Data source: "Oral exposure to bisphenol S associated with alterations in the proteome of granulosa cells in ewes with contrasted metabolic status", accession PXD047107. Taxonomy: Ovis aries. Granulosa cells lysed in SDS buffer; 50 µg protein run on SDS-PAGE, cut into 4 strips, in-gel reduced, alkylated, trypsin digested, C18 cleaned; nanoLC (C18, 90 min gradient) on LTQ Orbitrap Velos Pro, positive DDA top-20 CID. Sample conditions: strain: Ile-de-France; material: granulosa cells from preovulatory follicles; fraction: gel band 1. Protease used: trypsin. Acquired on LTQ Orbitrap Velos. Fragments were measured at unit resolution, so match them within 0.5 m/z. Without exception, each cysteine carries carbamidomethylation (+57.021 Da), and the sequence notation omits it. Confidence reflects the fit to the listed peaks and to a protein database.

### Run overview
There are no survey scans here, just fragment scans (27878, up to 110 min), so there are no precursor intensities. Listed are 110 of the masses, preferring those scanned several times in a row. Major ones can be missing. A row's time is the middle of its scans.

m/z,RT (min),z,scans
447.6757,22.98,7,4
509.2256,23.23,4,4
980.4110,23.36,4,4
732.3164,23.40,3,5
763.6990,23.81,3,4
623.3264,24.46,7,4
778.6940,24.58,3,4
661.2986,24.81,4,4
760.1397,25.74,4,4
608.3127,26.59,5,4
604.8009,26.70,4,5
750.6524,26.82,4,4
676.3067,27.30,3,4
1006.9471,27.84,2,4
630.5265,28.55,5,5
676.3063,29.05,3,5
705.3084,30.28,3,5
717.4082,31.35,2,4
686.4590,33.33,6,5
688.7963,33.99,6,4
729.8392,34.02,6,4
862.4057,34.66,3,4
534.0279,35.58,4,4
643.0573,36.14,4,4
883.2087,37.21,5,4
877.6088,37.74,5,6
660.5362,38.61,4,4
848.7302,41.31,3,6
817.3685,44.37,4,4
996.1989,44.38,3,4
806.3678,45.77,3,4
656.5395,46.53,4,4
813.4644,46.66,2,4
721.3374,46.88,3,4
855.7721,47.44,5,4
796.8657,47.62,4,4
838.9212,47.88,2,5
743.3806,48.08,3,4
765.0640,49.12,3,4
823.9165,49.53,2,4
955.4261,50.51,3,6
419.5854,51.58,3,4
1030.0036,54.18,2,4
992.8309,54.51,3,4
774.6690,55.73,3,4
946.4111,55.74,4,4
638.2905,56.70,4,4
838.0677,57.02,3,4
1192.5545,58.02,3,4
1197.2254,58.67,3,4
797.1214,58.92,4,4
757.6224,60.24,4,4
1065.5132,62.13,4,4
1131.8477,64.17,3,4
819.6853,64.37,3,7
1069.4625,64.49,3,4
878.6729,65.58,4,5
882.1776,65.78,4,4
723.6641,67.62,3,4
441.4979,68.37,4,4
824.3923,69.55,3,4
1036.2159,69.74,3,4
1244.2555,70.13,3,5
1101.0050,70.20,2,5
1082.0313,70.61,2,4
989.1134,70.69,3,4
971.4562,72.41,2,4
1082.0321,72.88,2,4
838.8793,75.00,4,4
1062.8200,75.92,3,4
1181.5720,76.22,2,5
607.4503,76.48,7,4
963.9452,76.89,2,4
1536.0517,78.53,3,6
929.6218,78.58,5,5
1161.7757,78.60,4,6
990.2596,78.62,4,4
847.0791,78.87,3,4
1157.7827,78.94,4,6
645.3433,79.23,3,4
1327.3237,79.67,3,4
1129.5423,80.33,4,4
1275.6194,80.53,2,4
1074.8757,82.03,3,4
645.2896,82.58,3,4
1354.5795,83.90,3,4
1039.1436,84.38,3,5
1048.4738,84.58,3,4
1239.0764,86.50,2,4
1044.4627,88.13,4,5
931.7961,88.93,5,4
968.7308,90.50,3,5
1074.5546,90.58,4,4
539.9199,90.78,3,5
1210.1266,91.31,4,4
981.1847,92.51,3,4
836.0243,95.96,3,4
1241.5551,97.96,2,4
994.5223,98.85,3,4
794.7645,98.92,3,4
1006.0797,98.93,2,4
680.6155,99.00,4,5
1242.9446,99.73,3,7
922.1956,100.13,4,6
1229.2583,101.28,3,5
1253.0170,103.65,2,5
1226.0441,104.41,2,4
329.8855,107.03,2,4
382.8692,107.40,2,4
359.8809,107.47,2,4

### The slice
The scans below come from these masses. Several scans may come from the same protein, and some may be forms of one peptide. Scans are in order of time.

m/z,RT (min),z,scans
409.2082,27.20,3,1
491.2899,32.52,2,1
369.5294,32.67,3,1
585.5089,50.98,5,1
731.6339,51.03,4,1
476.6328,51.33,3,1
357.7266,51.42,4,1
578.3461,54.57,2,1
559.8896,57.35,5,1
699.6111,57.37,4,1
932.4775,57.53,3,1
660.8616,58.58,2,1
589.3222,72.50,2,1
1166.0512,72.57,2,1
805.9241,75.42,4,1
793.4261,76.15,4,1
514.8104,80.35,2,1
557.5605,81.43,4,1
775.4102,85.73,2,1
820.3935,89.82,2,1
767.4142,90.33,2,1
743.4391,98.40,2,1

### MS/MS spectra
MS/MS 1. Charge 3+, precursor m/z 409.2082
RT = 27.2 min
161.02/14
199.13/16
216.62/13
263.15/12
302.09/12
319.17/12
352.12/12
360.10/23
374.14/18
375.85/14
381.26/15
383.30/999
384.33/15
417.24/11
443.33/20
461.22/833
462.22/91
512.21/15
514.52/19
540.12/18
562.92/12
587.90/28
Peak identities: 383.30 y6++, 461.22 b4, 443.33 b4-H2O, 462.22 b4 13C
Candidate: TPFDPKETYK 0.90
Protein: Serpin domain-containing protein (JEQ12_008023, A0A835ZX46)

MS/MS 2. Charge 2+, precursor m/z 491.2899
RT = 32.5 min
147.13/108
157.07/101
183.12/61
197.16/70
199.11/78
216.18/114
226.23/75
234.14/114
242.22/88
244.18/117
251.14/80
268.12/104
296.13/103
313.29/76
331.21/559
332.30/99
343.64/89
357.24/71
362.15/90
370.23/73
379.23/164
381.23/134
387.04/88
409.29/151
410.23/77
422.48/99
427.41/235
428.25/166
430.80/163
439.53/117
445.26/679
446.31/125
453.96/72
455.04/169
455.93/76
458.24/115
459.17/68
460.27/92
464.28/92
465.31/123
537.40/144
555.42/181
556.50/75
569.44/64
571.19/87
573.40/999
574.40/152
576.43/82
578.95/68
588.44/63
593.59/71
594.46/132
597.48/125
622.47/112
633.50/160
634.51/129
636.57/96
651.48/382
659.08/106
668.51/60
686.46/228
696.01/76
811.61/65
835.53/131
Peak identities: 147.13 y1 +K, 234.14 y2 +S, 331.21 y3 +P, 445.26 y4 +N, 573.40 y5 +K, 686.46 y6 +L, 379.23 y7++ +A, 296.13 b3 +[-17.0265]-QLA, 409.29 b4 +L, 537.40 b5 +K, 651.48 b6 +N, 835.53 b8 +PS, 216.18 y2-H2O, 313.29 y3-H2O, 668.51 y6-H2O, 370.23 y7-H2O++, 633.50 b6-H2O, 197.16 a2, 268.12 a3, 446.31 y4 13C, 574.40 y5 13C
Candidate: [-17.0265]-QLALKNPSK 0.99
Protein: Serpin domain-containing protein (JEQ12_008023, A0A835ZX46)

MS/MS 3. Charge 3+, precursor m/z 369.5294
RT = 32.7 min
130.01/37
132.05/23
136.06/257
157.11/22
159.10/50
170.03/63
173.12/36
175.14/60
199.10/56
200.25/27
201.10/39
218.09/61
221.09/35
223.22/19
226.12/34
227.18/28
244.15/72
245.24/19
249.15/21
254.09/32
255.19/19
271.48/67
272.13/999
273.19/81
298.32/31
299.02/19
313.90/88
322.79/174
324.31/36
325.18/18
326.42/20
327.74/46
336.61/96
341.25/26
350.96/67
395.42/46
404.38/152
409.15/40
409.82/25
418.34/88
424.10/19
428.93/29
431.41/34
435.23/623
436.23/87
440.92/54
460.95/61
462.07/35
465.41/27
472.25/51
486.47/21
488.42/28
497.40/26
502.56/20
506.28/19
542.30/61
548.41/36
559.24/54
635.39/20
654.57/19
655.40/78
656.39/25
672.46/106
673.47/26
Peak identities: 175.14 y1 +R, 272.13 y2 +P, 435.23 y3 +Y, 548.41 y4 +L, 635.39 y5 +S, 472.25 b3 +WRE, 559.24 b4 +S, 672.46 b5 +L, 336.61 b5++, 418.34 b6++ +Y, 157.11 y1-H2O, 136.06 imm(Y), 436.23 y3 13C, 673.47 b5 13C
Candidate: WRESLYPR 0.99
Protein: Serpin domain-containing protein (JEQ12_008023, A0A835ZX46)

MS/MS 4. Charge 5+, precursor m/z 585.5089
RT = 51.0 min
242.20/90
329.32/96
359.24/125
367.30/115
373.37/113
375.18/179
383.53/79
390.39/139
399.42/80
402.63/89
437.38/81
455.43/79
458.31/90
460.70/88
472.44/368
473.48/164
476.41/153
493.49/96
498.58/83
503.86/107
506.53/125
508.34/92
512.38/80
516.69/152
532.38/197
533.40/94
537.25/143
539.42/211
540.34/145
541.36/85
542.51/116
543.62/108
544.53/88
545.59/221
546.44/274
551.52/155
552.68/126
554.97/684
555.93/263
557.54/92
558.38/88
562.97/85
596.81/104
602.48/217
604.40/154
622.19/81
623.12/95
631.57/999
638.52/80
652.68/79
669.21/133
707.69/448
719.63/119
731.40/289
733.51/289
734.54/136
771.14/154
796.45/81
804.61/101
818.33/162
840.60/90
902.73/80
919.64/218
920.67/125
Peak identities: 383.53 y3 +VHK, 652.68 y11++, 818.33 y14++ +TDD, 631.57 y17+++ +SGI, 707.69 y19+++ +DL, 476.41 b4, 604.40 b5 +Q, 733.51 b6 +E, 367.30 b6++, 804.61 b7 +A, 919.64 b8 +D, 734.54 b6 13C, 920.67 b8 13C
Candidate: KVFTQEADLSGITDDHKLEVSQVVHK 0.99
Protein: Serpin domain-containing protein (JEQ12_008023, A0A835ZX46)

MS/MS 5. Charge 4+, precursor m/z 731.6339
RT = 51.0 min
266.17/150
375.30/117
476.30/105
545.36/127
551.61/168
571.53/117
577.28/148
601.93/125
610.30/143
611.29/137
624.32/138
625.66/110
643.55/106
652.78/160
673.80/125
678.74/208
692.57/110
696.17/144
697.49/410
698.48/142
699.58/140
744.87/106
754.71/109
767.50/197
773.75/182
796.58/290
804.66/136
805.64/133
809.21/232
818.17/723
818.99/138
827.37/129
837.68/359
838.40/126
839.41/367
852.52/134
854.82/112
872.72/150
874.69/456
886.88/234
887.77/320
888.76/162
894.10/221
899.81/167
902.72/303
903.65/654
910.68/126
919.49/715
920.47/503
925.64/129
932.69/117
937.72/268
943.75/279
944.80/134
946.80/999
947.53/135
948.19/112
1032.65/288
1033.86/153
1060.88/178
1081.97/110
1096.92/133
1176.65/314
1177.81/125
The same neutral mass as scan 4, in a different charge state and at about the same time. Recurring here: scan 4's b4, b8 and y14++.
Peak identities: 610.30 y5, 697.49 y6 +S, 796.58 y7 +V, 925.64 y8 +E, 767.50 y13++, 818.17 y14++ +T, 874.69 y15++ +I, 946.80 y17++ +SG, 1060.88 y19++ +DL, 375.30 b3 +KVF, 476.30 b4 +T, 919.49 b8, 1032.65 b9 +L, 1176.65 b11 +SG, 696.17 b13++ +IT, 943.75 b17++, 698.48 y6 13C, 920.47 b8 13C, 1177.81 b11 13C
Candidate: KVFTQEADLSGITDDHKLEVSQVVHK 0.99
Protein: Serpin domain-containing protein (JEQ12_008023, A0A835ZX46)

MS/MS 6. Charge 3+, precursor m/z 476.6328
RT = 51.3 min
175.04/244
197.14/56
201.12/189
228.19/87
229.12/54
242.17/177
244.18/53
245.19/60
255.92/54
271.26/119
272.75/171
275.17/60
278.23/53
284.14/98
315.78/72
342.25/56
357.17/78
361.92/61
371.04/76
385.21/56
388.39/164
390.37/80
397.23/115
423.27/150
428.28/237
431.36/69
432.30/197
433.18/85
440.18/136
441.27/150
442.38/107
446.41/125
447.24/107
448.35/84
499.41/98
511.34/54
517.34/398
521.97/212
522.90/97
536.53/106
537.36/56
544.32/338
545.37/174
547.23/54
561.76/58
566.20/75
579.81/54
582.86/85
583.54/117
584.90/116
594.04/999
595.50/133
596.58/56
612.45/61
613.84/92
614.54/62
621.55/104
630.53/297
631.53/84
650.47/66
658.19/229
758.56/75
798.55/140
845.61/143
Peak identities: 275.17 y2 +KK, 388.39 y3 +I, 517.34 y4 +E, 630.53 y5 +L, 315.78 y5++, 758.56 y6 +Q, 845.61 y7 +S, 423.27 y7++, 536.53 y9++ +IL, 594.04 y10++ +D, 658.19 y11++ +K, 357.17 b3 +LKD, 583.54 b5 +IL, 798.55 b7 +SQ, 499.41 y4-H2O, 612.45 y5-H2O, 631.53 y5 13C
Candidate: LKDILSQLEIKK 0.99
Protein: Serpin domain-containing protein (JEQ12_008023, A0A835ZX46)

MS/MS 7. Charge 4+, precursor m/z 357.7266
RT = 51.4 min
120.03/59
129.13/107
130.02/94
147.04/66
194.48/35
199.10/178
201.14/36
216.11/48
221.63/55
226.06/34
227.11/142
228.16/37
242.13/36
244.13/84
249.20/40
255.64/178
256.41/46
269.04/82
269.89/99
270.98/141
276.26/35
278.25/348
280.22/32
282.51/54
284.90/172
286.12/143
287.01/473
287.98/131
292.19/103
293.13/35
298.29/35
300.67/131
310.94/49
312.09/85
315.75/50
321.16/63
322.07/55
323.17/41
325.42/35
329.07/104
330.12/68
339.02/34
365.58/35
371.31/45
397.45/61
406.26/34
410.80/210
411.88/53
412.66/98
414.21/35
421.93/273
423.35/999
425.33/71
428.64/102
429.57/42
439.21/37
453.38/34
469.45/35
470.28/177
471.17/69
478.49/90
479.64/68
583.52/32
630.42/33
The same neutral mass as scan 6, at another charge and at about the same time. The peaks in common include that scan's b5, y5 and y7++.
Peak identities: 147.04 y1 +K, 630.42 y5, 423.35 y7++ +SQ, 242.13 b2 +LK, 470.28 b4 +DI, 583.52 b5 +L, 292.19 b5++, 129.13 y1-H2O, 329.07 a3, 471.17 b4 13C
Candidate: LKDILSQLEIKK 0.98
Protein: Serpin domain-containing protein (JEQ12_008023, A0A835ZX46)

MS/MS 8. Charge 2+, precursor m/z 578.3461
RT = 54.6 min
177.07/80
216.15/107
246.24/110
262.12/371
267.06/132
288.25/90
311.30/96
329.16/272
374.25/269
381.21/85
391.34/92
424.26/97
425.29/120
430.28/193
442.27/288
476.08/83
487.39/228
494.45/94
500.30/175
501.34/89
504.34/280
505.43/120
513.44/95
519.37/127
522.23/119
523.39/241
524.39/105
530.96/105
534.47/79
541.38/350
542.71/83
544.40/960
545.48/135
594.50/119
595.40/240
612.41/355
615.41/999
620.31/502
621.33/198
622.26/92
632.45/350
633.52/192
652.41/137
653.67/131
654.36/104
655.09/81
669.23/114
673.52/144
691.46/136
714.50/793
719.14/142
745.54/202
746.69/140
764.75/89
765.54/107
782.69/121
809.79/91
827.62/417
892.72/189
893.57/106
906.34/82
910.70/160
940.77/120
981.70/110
Peak identities: 246.24 y2 +AR, 374.25 y3 +Q, 487.39 y4 +L, 544.40 y5 +G, 615.41 y6 +A, 714.50 y7 +V, 827.62 y8 +L, 940.77 y9 +L, 216.15 b2 +NT, 329.16 b3 +L, 442.27 b4 +L, 541.38 b5 +V, 612.41 b6 +A, 910.70 b9 +GLQ, 981.70 b10 +A, 311.30 b3-H2O, 424.26 b4-H2O, 425.29 b4-NH3, 523.39 b5-H2O, 594.50 b6-H2O, 595.40 b6-NH3, 652.41 b7-NH3, 765.54 b8-NH3, 545.48 y5 13C
Candidate: NTLLVAGLQAR 0.99
Protein: Dolichyl-diphosphooligosaccharide--protein glycosyltransferase non-catalytic subunit (DDOST, A0AC11CHD1)

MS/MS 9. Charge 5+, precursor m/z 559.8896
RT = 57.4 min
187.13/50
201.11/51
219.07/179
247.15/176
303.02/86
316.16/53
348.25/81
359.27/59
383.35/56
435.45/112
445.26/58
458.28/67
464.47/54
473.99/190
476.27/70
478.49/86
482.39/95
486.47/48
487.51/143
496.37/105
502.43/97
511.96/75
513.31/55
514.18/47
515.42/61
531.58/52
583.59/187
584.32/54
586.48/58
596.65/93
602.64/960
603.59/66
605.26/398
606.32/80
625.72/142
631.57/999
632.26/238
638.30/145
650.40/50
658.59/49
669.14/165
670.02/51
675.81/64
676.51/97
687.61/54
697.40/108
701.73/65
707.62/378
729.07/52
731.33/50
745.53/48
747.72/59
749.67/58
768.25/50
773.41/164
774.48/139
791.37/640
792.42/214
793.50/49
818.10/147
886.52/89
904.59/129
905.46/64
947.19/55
Against scan 5, the neutral mass is about 128.09 Da lighter. The peaks in common include scan 5's y6 and y14++. Shifted by that mass, divided by the ion's charge: that scan's b3 to 247.15 (b2 here), b4 to 348.25 (b3 here), b8 to 791.37 (b7 here), b9 to 904.59 (b8 here), b13++ to 632.26 (b12++ here).
Peak identities: 383.35 y3 +VHK, 482.39 y4 +V, 697.40 y6 +SQ, 473.99 y12+++, 818.10 y14++ +TD, 602.64 y16+++ +GI, 669.14 y18+++ +LS, 707.62 y19+++ +D, 247.15 b2 +VF, 348.25 b3 +T, 476.27 b4 +Q, 605.26 b5 +E, 791.37 b7 +AD, 904.59 b8 +L, 496.37 b9++ +S, 632.26 b12++ +GIT, 458.28 b4-H2O, 886.52 b8-H2O, 219.07 a2, 606.32 b5 13C, 792.42 b7 13C, 905.46 b8 13C
Candidate: VFTQEADLSGITDDHKLEVSQVVHK 0.99
Protein: Serpin domain-containing protein (JEQ12_008023, A0A835ZX46)

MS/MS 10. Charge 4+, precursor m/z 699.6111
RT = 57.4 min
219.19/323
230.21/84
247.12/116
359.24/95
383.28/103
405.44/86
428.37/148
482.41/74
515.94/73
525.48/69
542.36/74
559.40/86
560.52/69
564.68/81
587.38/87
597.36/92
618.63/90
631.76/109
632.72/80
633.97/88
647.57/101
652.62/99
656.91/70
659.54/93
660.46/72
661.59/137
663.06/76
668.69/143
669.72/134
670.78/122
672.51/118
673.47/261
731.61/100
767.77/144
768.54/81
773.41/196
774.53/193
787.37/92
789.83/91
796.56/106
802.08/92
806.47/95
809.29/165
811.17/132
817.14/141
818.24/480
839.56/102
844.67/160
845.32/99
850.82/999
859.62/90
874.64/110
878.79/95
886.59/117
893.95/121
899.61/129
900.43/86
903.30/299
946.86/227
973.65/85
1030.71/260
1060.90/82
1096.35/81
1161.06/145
Same neutral mass as scan 9, in a different charge state and at about the same time. Recurring here: that scan's b2, y3, y4 and y14++.
Peak identities: 383.28 y3 +VHK, 482.41 y4 +V, 796.56 y7 +VSQ, 652.62 y11++, 767.77 y13++ +DD, 818.24 y14++ +T, 874.64 y15++ +I, 903.30 y16++ +G, 946.86 y17++ +S, 1060.90 y19++ +DL, 1096.35 y20++ +A, 1161.06 y21++ +E, 850.82 y23+++ +TQ, 899.61 y24+++ +F, 247.12 b2 +VF, 587.38 b5-H2O, 773.41 b7-H2O, 219.19 a2, 631.76 b12++ or y17+++
Candidate: VFTQEADLSGITDDHKLEVSQVVHK 0.99
Protein: Serpin domain-containing protein (JEQ12_008023, A0A835ZX46)

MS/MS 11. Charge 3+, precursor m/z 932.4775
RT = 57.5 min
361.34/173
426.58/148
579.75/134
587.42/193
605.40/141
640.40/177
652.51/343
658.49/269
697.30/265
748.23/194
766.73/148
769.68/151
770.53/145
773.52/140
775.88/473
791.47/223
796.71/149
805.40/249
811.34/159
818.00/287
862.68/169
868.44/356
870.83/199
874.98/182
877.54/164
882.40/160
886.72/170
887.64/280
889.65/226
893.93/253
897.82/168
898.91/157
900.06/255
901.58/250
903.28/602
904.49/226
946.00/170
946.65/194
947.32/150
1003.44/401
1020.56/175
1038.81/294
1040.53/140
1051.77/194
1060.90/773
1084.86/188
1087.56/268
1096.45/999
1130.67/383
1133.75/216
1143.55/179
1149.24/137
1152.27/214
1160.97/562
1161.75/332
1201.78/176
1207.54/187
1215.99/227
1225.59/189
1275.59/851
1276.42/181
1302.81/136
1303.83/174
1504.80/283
The same neutral mass as scan 9, at another charge and at about the same time. The peaks in common include that scan's b5, b7, y6 and y14++.
Peak identities: 697.30 y6, 796.71 y7 +V, 1038.81 y9 +LE, 1303.83 y11 +HK, 652.51 y11++, 818.00 y14++ +TDD, 903.28 y16++ +GI, 946.65 y17++ +S, 1003.44 y18++ +L, 1060.90 y19++ +D, 1096.45 y20++ +A, 1160.97 y21++ +E, 1275.59 y23++ +TQ, 605.40 b5, 791.47 b7 +AD, 1207.54 b22++, 805.40 b22+++, 587.42 b5-H2O, 658.49 b6-H2O, 773.52 b7-H2O, 1084.86 b20-H2O++, 1020.56 a10 or y9-H2O
Candidate: VFTQEADLSGITDDHKLEVSQVVHK 0.99
Protein: Serpin domain-containing protein (JEQ12_008023, A0A835ZX46)

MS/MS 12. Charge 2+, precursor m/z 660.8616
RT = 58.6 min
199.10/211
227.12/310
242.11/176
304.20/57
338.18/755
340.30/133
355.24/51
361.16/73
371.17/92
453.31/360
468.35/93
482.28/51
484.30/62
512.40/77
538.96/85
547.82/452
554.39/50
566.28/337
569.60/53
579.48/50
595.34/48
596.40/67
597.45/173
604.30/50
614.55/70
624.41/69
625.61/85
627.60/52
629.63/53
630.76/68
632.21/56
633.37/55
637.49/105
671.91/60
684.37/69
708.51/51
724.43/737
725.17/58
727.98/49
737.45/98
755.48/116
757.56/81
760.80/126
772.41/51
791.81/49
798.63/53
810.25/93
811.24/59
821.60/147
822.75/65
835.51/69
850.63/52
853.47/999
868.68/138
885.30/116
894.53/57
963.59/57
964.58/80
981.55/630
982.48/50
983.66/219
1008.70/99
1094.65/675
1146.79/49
Peak identities: 338.18 y2 +YR, 453.31 y3 +D, 566.28 y4 +L, 637.49 y5 +A, 724.43 y6 +S, 853.47 y7 +E, 981.55 y8 +Q, 1094.65 y9 +I, 547.82 y9++, 227.12 b2 +II, 340.30 b3 +I, 468.35 b4 +Q, 597.45 b5 +E, 684.37 b6 +S, 755.48 b7 +A, 868.68 b8 +L, 983.66 b9 +D, 1146.79 b10 +Y, 835.51 y7-H2O, 963.59 y8-H2O, 964.58 y8-NH3, 538.96 y9-H2O++, 579.48 b5-H2O, 737.45 b7-H2O, 850.63 b8-H2O, 199.10 a2, 982.48 y8 13C
Candidate: IIIQESALDYR 0.99
Protein: Golgi apparatus protein 1 (JEQ12_004788, A0A835ZV80)

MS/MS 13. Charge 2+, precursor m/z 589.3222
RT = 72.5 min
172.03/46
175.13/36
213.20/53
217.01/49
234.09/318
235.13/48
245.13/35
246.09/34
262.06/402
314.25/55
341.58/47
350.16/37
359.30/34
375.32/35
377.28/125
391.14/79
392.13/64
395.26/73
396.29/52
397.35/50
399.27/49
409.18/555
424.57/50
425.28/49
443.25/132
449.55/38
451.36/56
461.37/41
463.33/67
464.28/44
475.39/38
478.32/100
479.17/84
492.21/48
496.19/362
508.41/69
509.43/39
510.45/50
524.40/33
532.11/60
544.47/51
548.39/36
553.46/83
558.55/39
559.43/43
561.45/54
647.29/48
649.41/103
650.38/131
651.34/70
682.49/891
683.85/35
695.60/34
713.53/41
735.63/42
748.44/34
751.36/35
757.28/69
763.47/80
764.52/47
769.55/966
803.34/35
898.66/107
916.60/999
Peak identities: 175.13 y1 +R, 375.32 y3 +IS, 682.49 y6 +PPI, 769.55 y7 +S, 916.60 y8 +F, 409.18 b3 +NFF, 496.19 b4 +S, 803.34 b7 +PPI, 391.14 b3-H2O, 478.32 b4-H2O, 234.09 a2, 262.06 b2 or y2, 898.66 b8-H2O or y8-H2O
Candidate: NFFSPPIISR 0.99
Protein: Coagulation factor V (F5, A0AC11E8K1)

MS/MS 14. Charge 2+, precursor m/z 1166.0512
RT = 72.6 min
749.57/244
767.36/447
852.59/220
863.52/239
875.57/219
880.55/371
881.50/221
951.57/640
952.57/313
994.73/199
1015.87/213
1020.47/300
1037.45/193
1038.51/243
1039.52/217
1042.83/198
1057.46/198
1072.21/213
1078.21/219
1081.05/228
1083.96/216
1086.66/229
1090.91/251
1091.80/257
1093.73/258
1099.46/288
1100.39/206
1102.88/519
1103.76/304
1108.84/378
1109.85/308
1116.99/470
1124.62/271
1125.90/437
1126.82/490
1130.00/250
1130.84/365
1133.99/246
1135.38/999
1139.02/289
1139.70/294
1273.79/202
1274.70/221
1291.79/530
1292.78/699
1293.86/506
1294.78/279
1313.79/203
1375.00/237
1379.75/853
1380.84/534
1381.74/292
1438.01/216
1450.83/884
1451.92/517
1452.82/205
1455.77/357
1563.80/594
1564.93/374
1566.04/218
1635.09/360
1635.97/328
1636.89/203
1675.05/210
Peak identities: 875.57 y7, 1091.80 y9 +TD, 1292.78 y11 +SN, 1379.75 y12 +S, 1450.83 y13 +A, 1563.80 y14 +L, 1635.09 y15 +A, 1086.66 y20++, 767.36 b8, 880.55 b9 +L, 951.57 b10 +A, 1038.51 b11 +S, 1455.77 b15, 1274.70 y11-H2O, 852.59 a9, 881.50 b9 13C, 952.57 b10 13C, 1293.86 y11 13C, 1380.84 y12 13C, 1451.92 y13 13C, 1564.93 y14 13C, 1635.97 y15 13C
Candidate: GTAVDDHALASSNTDFAFSLYK isolated at M+1 0.90
Protein: Serpin domain-containing protein (JEQ12_008023, A0A835ZX46)

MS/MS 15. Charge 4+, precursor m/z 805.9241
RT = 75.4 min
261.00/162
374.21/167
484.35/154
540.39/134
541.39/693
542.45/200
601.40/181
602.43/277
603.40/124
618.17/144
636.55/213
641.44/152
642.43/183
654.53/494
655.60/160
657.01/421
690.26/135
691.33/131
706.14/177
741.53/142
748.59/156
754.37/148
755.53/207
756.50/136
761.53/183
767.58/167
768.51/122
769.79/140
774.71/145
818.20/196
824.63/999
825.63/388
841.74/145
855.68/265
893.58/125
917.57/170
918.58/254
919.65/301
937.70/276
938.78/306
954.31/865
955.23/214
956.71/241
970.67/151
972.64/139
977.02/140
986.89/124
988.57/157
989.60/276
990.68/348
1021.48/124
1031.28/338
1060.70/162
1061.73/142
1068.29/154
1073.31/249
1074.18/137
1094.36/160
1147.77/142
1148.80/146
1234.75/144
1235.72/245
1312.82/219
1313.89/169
Peak identities: 484.35 y4, 541.39 y5 +G, 654.53 y6 +L, 767.58 y7 +I, 824.63 y8 +G, 937.70 y9 +L, 602.43 y11++ +EH, 748.59 y13++ +YE, 841.74 y15++ +GE, 954.31 y17++ +PQ, 1068.29 y19++ +LD, 1031.28 y27+++, 261.00 b4++, 1312.82 b11, 657.01 b11++, 1073.31 b18++, 919.65 y9-H2O, 636.55 y6-H2O or y17+++, 542.45 y5 13C, 655.60 y6 13C, 825.63 y8 13C, 1313.89 b11 13C
Candidate: KYLDSTFTKLDPQGEYEEHLGILGPVIR isolated at M+2 0.95
Protein: Coagulation factor V (F5, A0AC11E8K1)

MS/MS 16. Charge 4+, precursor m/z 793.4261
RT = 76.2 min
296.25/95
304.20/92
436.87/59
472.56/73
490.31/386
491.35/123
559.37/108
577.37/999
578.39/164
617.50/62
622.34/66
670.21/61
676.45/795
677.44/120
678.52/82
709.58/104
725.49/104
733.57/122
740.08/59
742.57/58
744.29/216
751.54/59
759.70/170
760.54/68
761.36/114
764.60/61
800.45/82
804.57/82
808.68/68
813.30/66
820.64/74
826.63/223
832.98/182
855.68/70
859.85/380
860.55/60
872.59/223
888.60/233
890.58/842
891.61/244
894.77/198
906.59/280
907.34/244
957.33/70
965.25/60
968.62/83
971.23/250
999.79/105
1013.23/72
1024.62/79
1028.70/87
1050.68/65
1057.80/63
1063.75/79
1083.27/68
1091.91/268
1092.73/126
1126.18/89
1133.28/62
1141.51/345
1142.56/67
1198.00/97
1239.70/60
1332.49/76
Peak identities: 304.20 y2 +ER, 490.31 y3 +W, 577.37 y4 +S, 676.45 y5 +V, 890.58 y7 +LT, 751.54 y20+++, 725.49 b7, 906.59 b17++, 1091.91 b21++, 1141.51 b22++ +V, 761.36 b22+++, 1198.00 b23++ +L, 999.79 b28+++, 559.37 y4-H2O, 872.59 y7-H2O, 1028.70 y9-H2O, 804.57 b8-H2O, 1332.49 b26-H2O++, 491.35 y3 13C, 578.39 y4 13C, 677.44 y5 13C, 891.61 y7 13C
Candidate: KVVTPLSPPTNLHLEANPDTGVLTVSWER 0.90
Protein: Fibronectin (JEQ12_009821, A0A6P3E1Q0)

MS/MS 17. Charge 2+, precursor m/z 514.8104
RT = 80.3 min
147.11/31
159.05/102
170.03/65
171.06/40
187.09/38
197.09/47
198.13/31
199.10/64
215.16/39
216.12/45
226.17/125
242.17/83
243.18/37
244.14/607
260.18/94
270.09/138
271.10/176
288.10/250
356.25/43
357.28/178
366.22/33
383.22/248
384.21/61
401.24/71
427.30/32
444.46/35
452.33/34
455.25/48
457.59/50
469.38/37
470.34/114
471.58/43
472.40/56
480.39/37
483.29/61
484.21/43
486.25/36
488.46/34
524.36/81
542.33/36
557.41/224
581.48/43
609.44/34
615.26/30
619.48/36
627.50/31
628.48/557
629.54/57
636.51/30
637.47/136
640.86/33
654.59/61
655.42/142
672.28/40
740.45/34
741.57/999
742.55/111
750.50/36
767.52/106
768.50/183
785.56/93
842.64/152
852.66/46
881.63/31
Peak identities: 147.11 y1 +K, 244.14 y2 +P, 357.28 y3 +I, 470.34 y4 +L, 557.41 y5 +S, 628.48 y6 +A, 741.57 y7 +I, 842.64 y8 +T, 288.10 b2 +WT, 401.24 b3 +I, 472.40 b4 +A, 785.56 b7 +SLI, 226.17 y2-H2O, 452.33 y4-H2O, 270.09 b2-H2O, 271.10 b2-NH3, 383.22 b3-H2O, 767.52 b7-H2O, 260.18 a2, 384.21 b3-H2O 13C, 629.54 y6 13C, 742.55 y7 13C
Candidate: WTIASLIPK 0.99
Protein: Coagulation factor V (F5, A0AC11E8K1)

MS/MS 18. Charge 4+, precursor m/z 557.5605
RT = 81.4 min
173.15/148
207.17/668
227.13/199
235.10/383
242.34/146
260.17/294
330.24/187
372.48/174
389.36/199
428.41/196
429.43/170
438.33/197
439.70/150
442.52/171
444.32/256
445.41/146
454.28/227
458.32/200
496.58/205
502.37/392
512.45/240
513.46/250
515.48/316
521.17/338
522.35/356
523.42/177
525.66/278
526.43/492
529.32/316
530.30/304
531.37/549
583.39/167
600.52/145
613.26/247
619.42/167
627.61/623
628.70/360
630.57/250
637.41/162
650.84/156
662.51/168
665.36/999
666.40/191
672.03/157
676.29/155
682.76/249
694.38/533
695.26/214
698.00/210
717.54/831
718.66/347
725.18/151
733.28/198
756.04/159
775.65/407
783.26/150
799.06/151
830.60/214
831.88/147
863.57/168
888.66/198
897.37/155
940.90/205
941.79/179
Peak identities: 260.17 y2 +IK, 389.36 y3 +E, 502.37 y4 +L, 630.57 y5 +Q, 717.54 y6 +S, 830.60 y7 +L, 531.37 y13+++, 897.37 y15++ +SD, 940.90 y16++ +S, 627.61 y16+++, 665.36 y17+++ +I, 694.38 y18+++ +S, 235.10 b2 +FS, 522.35 b5 +ISS, 637.41 b6 +D, 756.04 b13++, 863.57 b15++ +SQ, 242.34 y2-H2O, 330.24 b3-H2O, 619.42 b6-H2O, 512.45 b9-H2O++, 207.17 a2, 718.66 y6 13C
Candidate: FSISSDYKLKDILSQLEIK 0.99
Protein: Serpin domain-containing protein (JEQ12_008023, A0A835ZX46)

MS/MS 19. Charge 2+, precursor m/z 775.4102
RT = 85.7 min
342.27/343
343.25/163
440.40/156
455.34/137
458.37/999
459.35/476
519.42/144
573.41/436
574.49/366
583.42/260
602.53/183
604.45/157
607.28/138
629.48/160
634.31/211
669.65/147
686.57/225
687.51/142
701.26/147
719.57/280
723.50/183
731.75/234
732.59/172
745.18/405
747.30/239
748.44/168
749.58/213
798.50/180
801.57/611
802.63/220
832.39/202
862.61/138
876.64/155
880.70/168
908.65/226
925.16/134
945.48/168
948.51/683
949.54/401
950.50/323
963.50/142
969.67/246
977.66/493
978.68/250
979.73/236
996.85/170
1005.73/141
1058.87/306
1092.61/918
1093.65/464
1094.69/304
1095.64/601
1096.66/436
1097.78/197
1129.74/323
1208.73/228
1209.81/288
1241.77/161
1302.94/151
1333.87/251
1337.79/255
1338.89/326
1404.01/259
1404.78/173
Peak identities: 458.37 y4, 573.41 y5 +D, 686.57 y6 +L, 801.57 y7 +D, 948.51 y8 +M[+15.9949], 1095.64 y9 +F, 1208.73 y10 +L, 1337.79 y11 +E, 669.65 y11++, 342.27 b3 +IVE, 455.34 b4 +L, 602.53 b5 +F, 749.58 b6 +M[+15.9949], 977.66 b8 +DL, 1092.61 b9 +D, 440.40 y4-H2O, 802.63 y7 13C, 949.54 y8 13C, 978.68 b8 13C, 1093.65 b9 13C, 1096.66 y9 13C
Candidate: IVELFM[+15.9949]DLDPLTK 0.99
Protein: Serpin domain-containing protein (JEQ12_008023, A0A835ZX46)

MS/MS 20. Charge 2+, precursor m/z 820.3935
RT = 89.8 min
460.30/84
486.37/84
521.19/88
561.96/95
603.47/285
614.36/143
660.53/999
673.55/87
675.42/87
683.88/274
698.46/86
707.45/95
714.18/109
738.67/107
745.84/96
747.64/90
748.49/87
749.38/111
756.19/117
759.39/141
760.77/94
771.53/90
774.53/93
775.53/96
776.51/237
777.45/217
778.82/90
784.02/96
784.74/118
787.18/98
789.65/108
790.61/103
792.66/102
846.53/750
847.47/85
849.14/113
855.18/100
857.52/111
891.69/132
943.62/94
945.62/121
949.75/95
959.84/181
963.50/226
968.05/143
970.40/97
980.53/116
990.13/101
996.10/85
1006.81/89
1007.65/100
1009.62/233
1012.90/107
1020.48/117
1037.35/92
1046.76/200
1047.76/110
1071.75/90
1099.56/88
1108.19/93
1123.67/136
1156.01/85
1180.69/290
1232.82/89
Peak identities: 603.47 y5, 660.53 y6 +G, 846.53 y7 +W, 1009.62 y8 +Y, 1123.67 y9 +N, 1180.69 y10 +G, 460.30 b3 +SWW, 980.53 b7, 614.36 b5-NH3, 963.50 b7-NH3, 1020.48 b8-NH3, 847.47 y7 13C
Candidate: SWWGNYWGPFLAR 0.99
Protein: Coagulation factor V (F5, A0AC11E8K1)

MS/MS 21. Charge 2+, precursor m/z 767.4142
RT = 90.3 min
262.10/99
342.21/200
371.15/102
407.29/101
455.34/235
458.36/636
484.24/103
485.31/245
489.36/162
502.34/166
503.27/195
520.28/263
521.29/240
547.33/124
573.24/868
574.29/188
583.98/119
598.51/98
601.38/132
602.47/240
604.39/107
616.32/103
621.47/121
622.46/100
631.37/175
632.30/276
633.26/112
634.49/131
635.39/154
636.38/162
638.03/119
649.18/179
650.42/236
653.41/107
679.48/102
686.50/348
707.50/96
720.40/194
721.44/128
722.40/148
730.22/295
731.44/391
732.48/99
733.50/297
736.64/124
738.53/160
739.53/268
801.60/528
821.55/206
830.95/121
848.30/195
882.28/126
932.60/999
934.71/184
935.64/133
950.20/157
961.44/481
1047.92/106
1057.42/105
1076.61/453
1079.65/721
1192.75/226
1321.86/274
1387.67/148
Against scan 19, the neutral mass is about 15.99 Da lighter. The peaks in common include scan 19's b3, b4, b5, y4, y5, y6 and y7. Shifted by that mass: that scan's b6 to 733.50, b8 to 961.44, b9 to 1076.61, y8 to 932.60, y9 to 1079.65.
Peak identities: 458.36 y4, 573.24 y5 +D, 686.50 y6 +L, 801.60 y7 +D, 932.60 y8 +M, 1079.65 y9 +F, 1192.75 y10 +L, 1321.86 y11 +E, 342.21 b3 +IVE, 455.34 b4 +L, 602.47 b5 +F, 733.50 b6 +M, 961.44 b8 +DL, 1076.61 b9 +D, 1387.67 b12 +PLT, 574.29 y5 13C
Candidate: IVELFMDLDPLTK 0.99
Protein: Serpin domain-containing protein (JEQ12_008023, A0A835ZX46)

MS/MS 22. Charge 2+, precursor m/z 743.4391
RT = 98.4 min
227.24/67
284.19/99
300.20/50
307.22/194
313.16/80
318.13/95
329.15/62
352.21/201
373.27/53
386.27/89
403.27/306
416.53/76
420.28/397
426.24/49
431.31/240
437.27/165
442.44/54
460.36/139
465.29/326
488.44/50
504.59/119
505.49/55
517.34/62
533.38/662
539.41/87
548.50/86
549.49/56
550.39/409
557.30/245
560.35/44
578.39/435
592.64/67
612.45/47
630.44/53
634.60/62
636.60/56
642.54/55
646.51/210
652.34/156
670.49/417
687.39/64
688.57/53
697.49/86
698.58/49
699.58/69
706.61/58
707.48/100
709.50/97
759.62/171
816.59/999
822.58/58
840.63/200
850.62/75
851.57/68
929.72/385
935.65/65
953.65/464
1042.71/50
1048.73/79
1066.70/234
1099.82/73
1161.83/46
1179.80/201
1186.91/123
Peak identities: 307.22 y2 +CK, 420.28 y3 +I, 533.38 y4 +L, 646.51 y5 +L, 759.62 y6 +L, 816.59 y7 +G, 929.72 y8 +I, 465.29 y8++, 1042.71 y9 +L, 1099.82 y10 +G, 550.39 y10++, 1186.91 y11 +S, 300.20 b3 +DLA, 557.30 b6 +SGL, 670.49 b7 +I, 840.63 b9 +GL, 953.65 b10 +L, 1066.70 b11 +L, 1179.80 b12 +I, 403.27 y3-NH3, 426.24 b5-H2O, 539.41 b6-H2O, 709.50 b8-H2O, 822.58 b9-H2O, 935.65 b10-H2O, 1048.73 b11-H2O, 1161.83 b12-H2O, 642.54 a7, 699.58 a8
Candidate: DLASGLIGLLLICK 0.99
Protein: Coagulation factor V (F5, A0AC11E8K1)

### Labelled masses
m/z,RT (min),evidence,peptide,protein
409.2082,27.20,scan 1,TPFDPKETYK,Serpin domain-containing protein (A0A835ZX46)
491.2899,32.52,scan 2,[-17.0265]-QLALKNPSK,Serpin domain-containing protein (A0A835ZX46)
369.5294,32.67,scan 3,WRESLYPR,Serpin domain-containing protein (A0A835ZX46)
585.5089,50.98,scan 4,KVFTQEADLSGITDDHKLEVSQVVHK,Serpin domain-containing protein (A0A835ZX46)
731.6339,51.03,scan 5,KVFTQEADLSGITDDHKLEVSQVVHK,Serpin domain-containing protein (A0A835ZX46)
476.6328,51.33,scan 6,LKDILSQLEIKK,Serpin domain-containing protein (A0A835ZX46)
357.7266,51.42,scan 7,LKDILSQLEIKK,Serpin domain-containing protein (A0A835ZX46)
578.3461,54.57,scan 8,NTLLVAGLQAR,DDOST
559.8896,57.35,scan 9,VFTQEADLSGITDDHKLEVSQVVHK,Serpin domain-containing protein (A0A835ZX46)
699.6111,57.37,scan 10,VFTQEADLSGITDDHKLEVSQVVHK,Serpin domain-containing protein (A0A835ZX46)
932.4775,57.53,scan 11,VFTQEADLSGITDDHKLEVSQVVHK,Serpin domain-containing protein (A0A835ZX46)
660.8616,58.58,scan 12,IIIQESALDYR,Golgi apparatus protein 1 (A0A835ZV80)
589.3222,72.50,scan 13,NFFSPPIISR,Coagulation factor V (A0AC11E8K1)
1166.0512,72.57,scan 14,GTAVDDHALASSNTDFAFSLYK isolated at M+1,Serpin domain-containing protein (A0A835ZX46)
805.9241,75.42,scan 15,KYLDSTFTKLDPQGEYEEHLGILGPVIR isolated at M+2,Coagulation factor V (A0AC11E8K1)
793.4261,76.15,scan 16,KVVTPLSPPTNLHLEANPDTGVLTVSWER,Fibronectin (A0A6P3E1Q0)
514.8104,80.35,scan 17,WTIASLIPK,Coagulation factor V (A0AC11E8K1)
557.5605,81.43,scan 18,FSISSDYKLKDILSQLEIK,Serpin domain-containing protein (A0A835ZX46)
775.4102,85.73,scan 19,IVELFM[+15.9949]DLDPLTK,Serpin domain-containing protein (A0A835ZX46)
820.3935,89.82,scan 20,SWWGNYWGPFLAR,Coagulation factor V (A0AC11E8K1)
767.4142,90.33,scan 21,IVELFMDLDPLTK,Serpin domain-containing protein (A0A835ZX46)
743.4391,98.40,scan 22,DLASGLIGLLLICK,Coagulation factor V (A0AC11E8K1)

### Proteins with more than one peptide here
- Scans 1, 2, 3, 4, 5, 6, 7, 9, 10, 11, 14, 18, 19 and 21: 9 peptides of Serpin domain-containing protein (JEQ12_008023, A0A835ZX46). These scans cover residues 23-53, 174-186, 201-210, 281-288 and 298-342 of its 402 residues.
- Scans 13, 15, 17, 20 and 22: 5 peptides of Coagulation factor V (F5, A0AC11E8K1). These scans cover residues 306-314, 513-526, 1499-1526, 1967-1979 and 2067-2076 of its 2101 residues.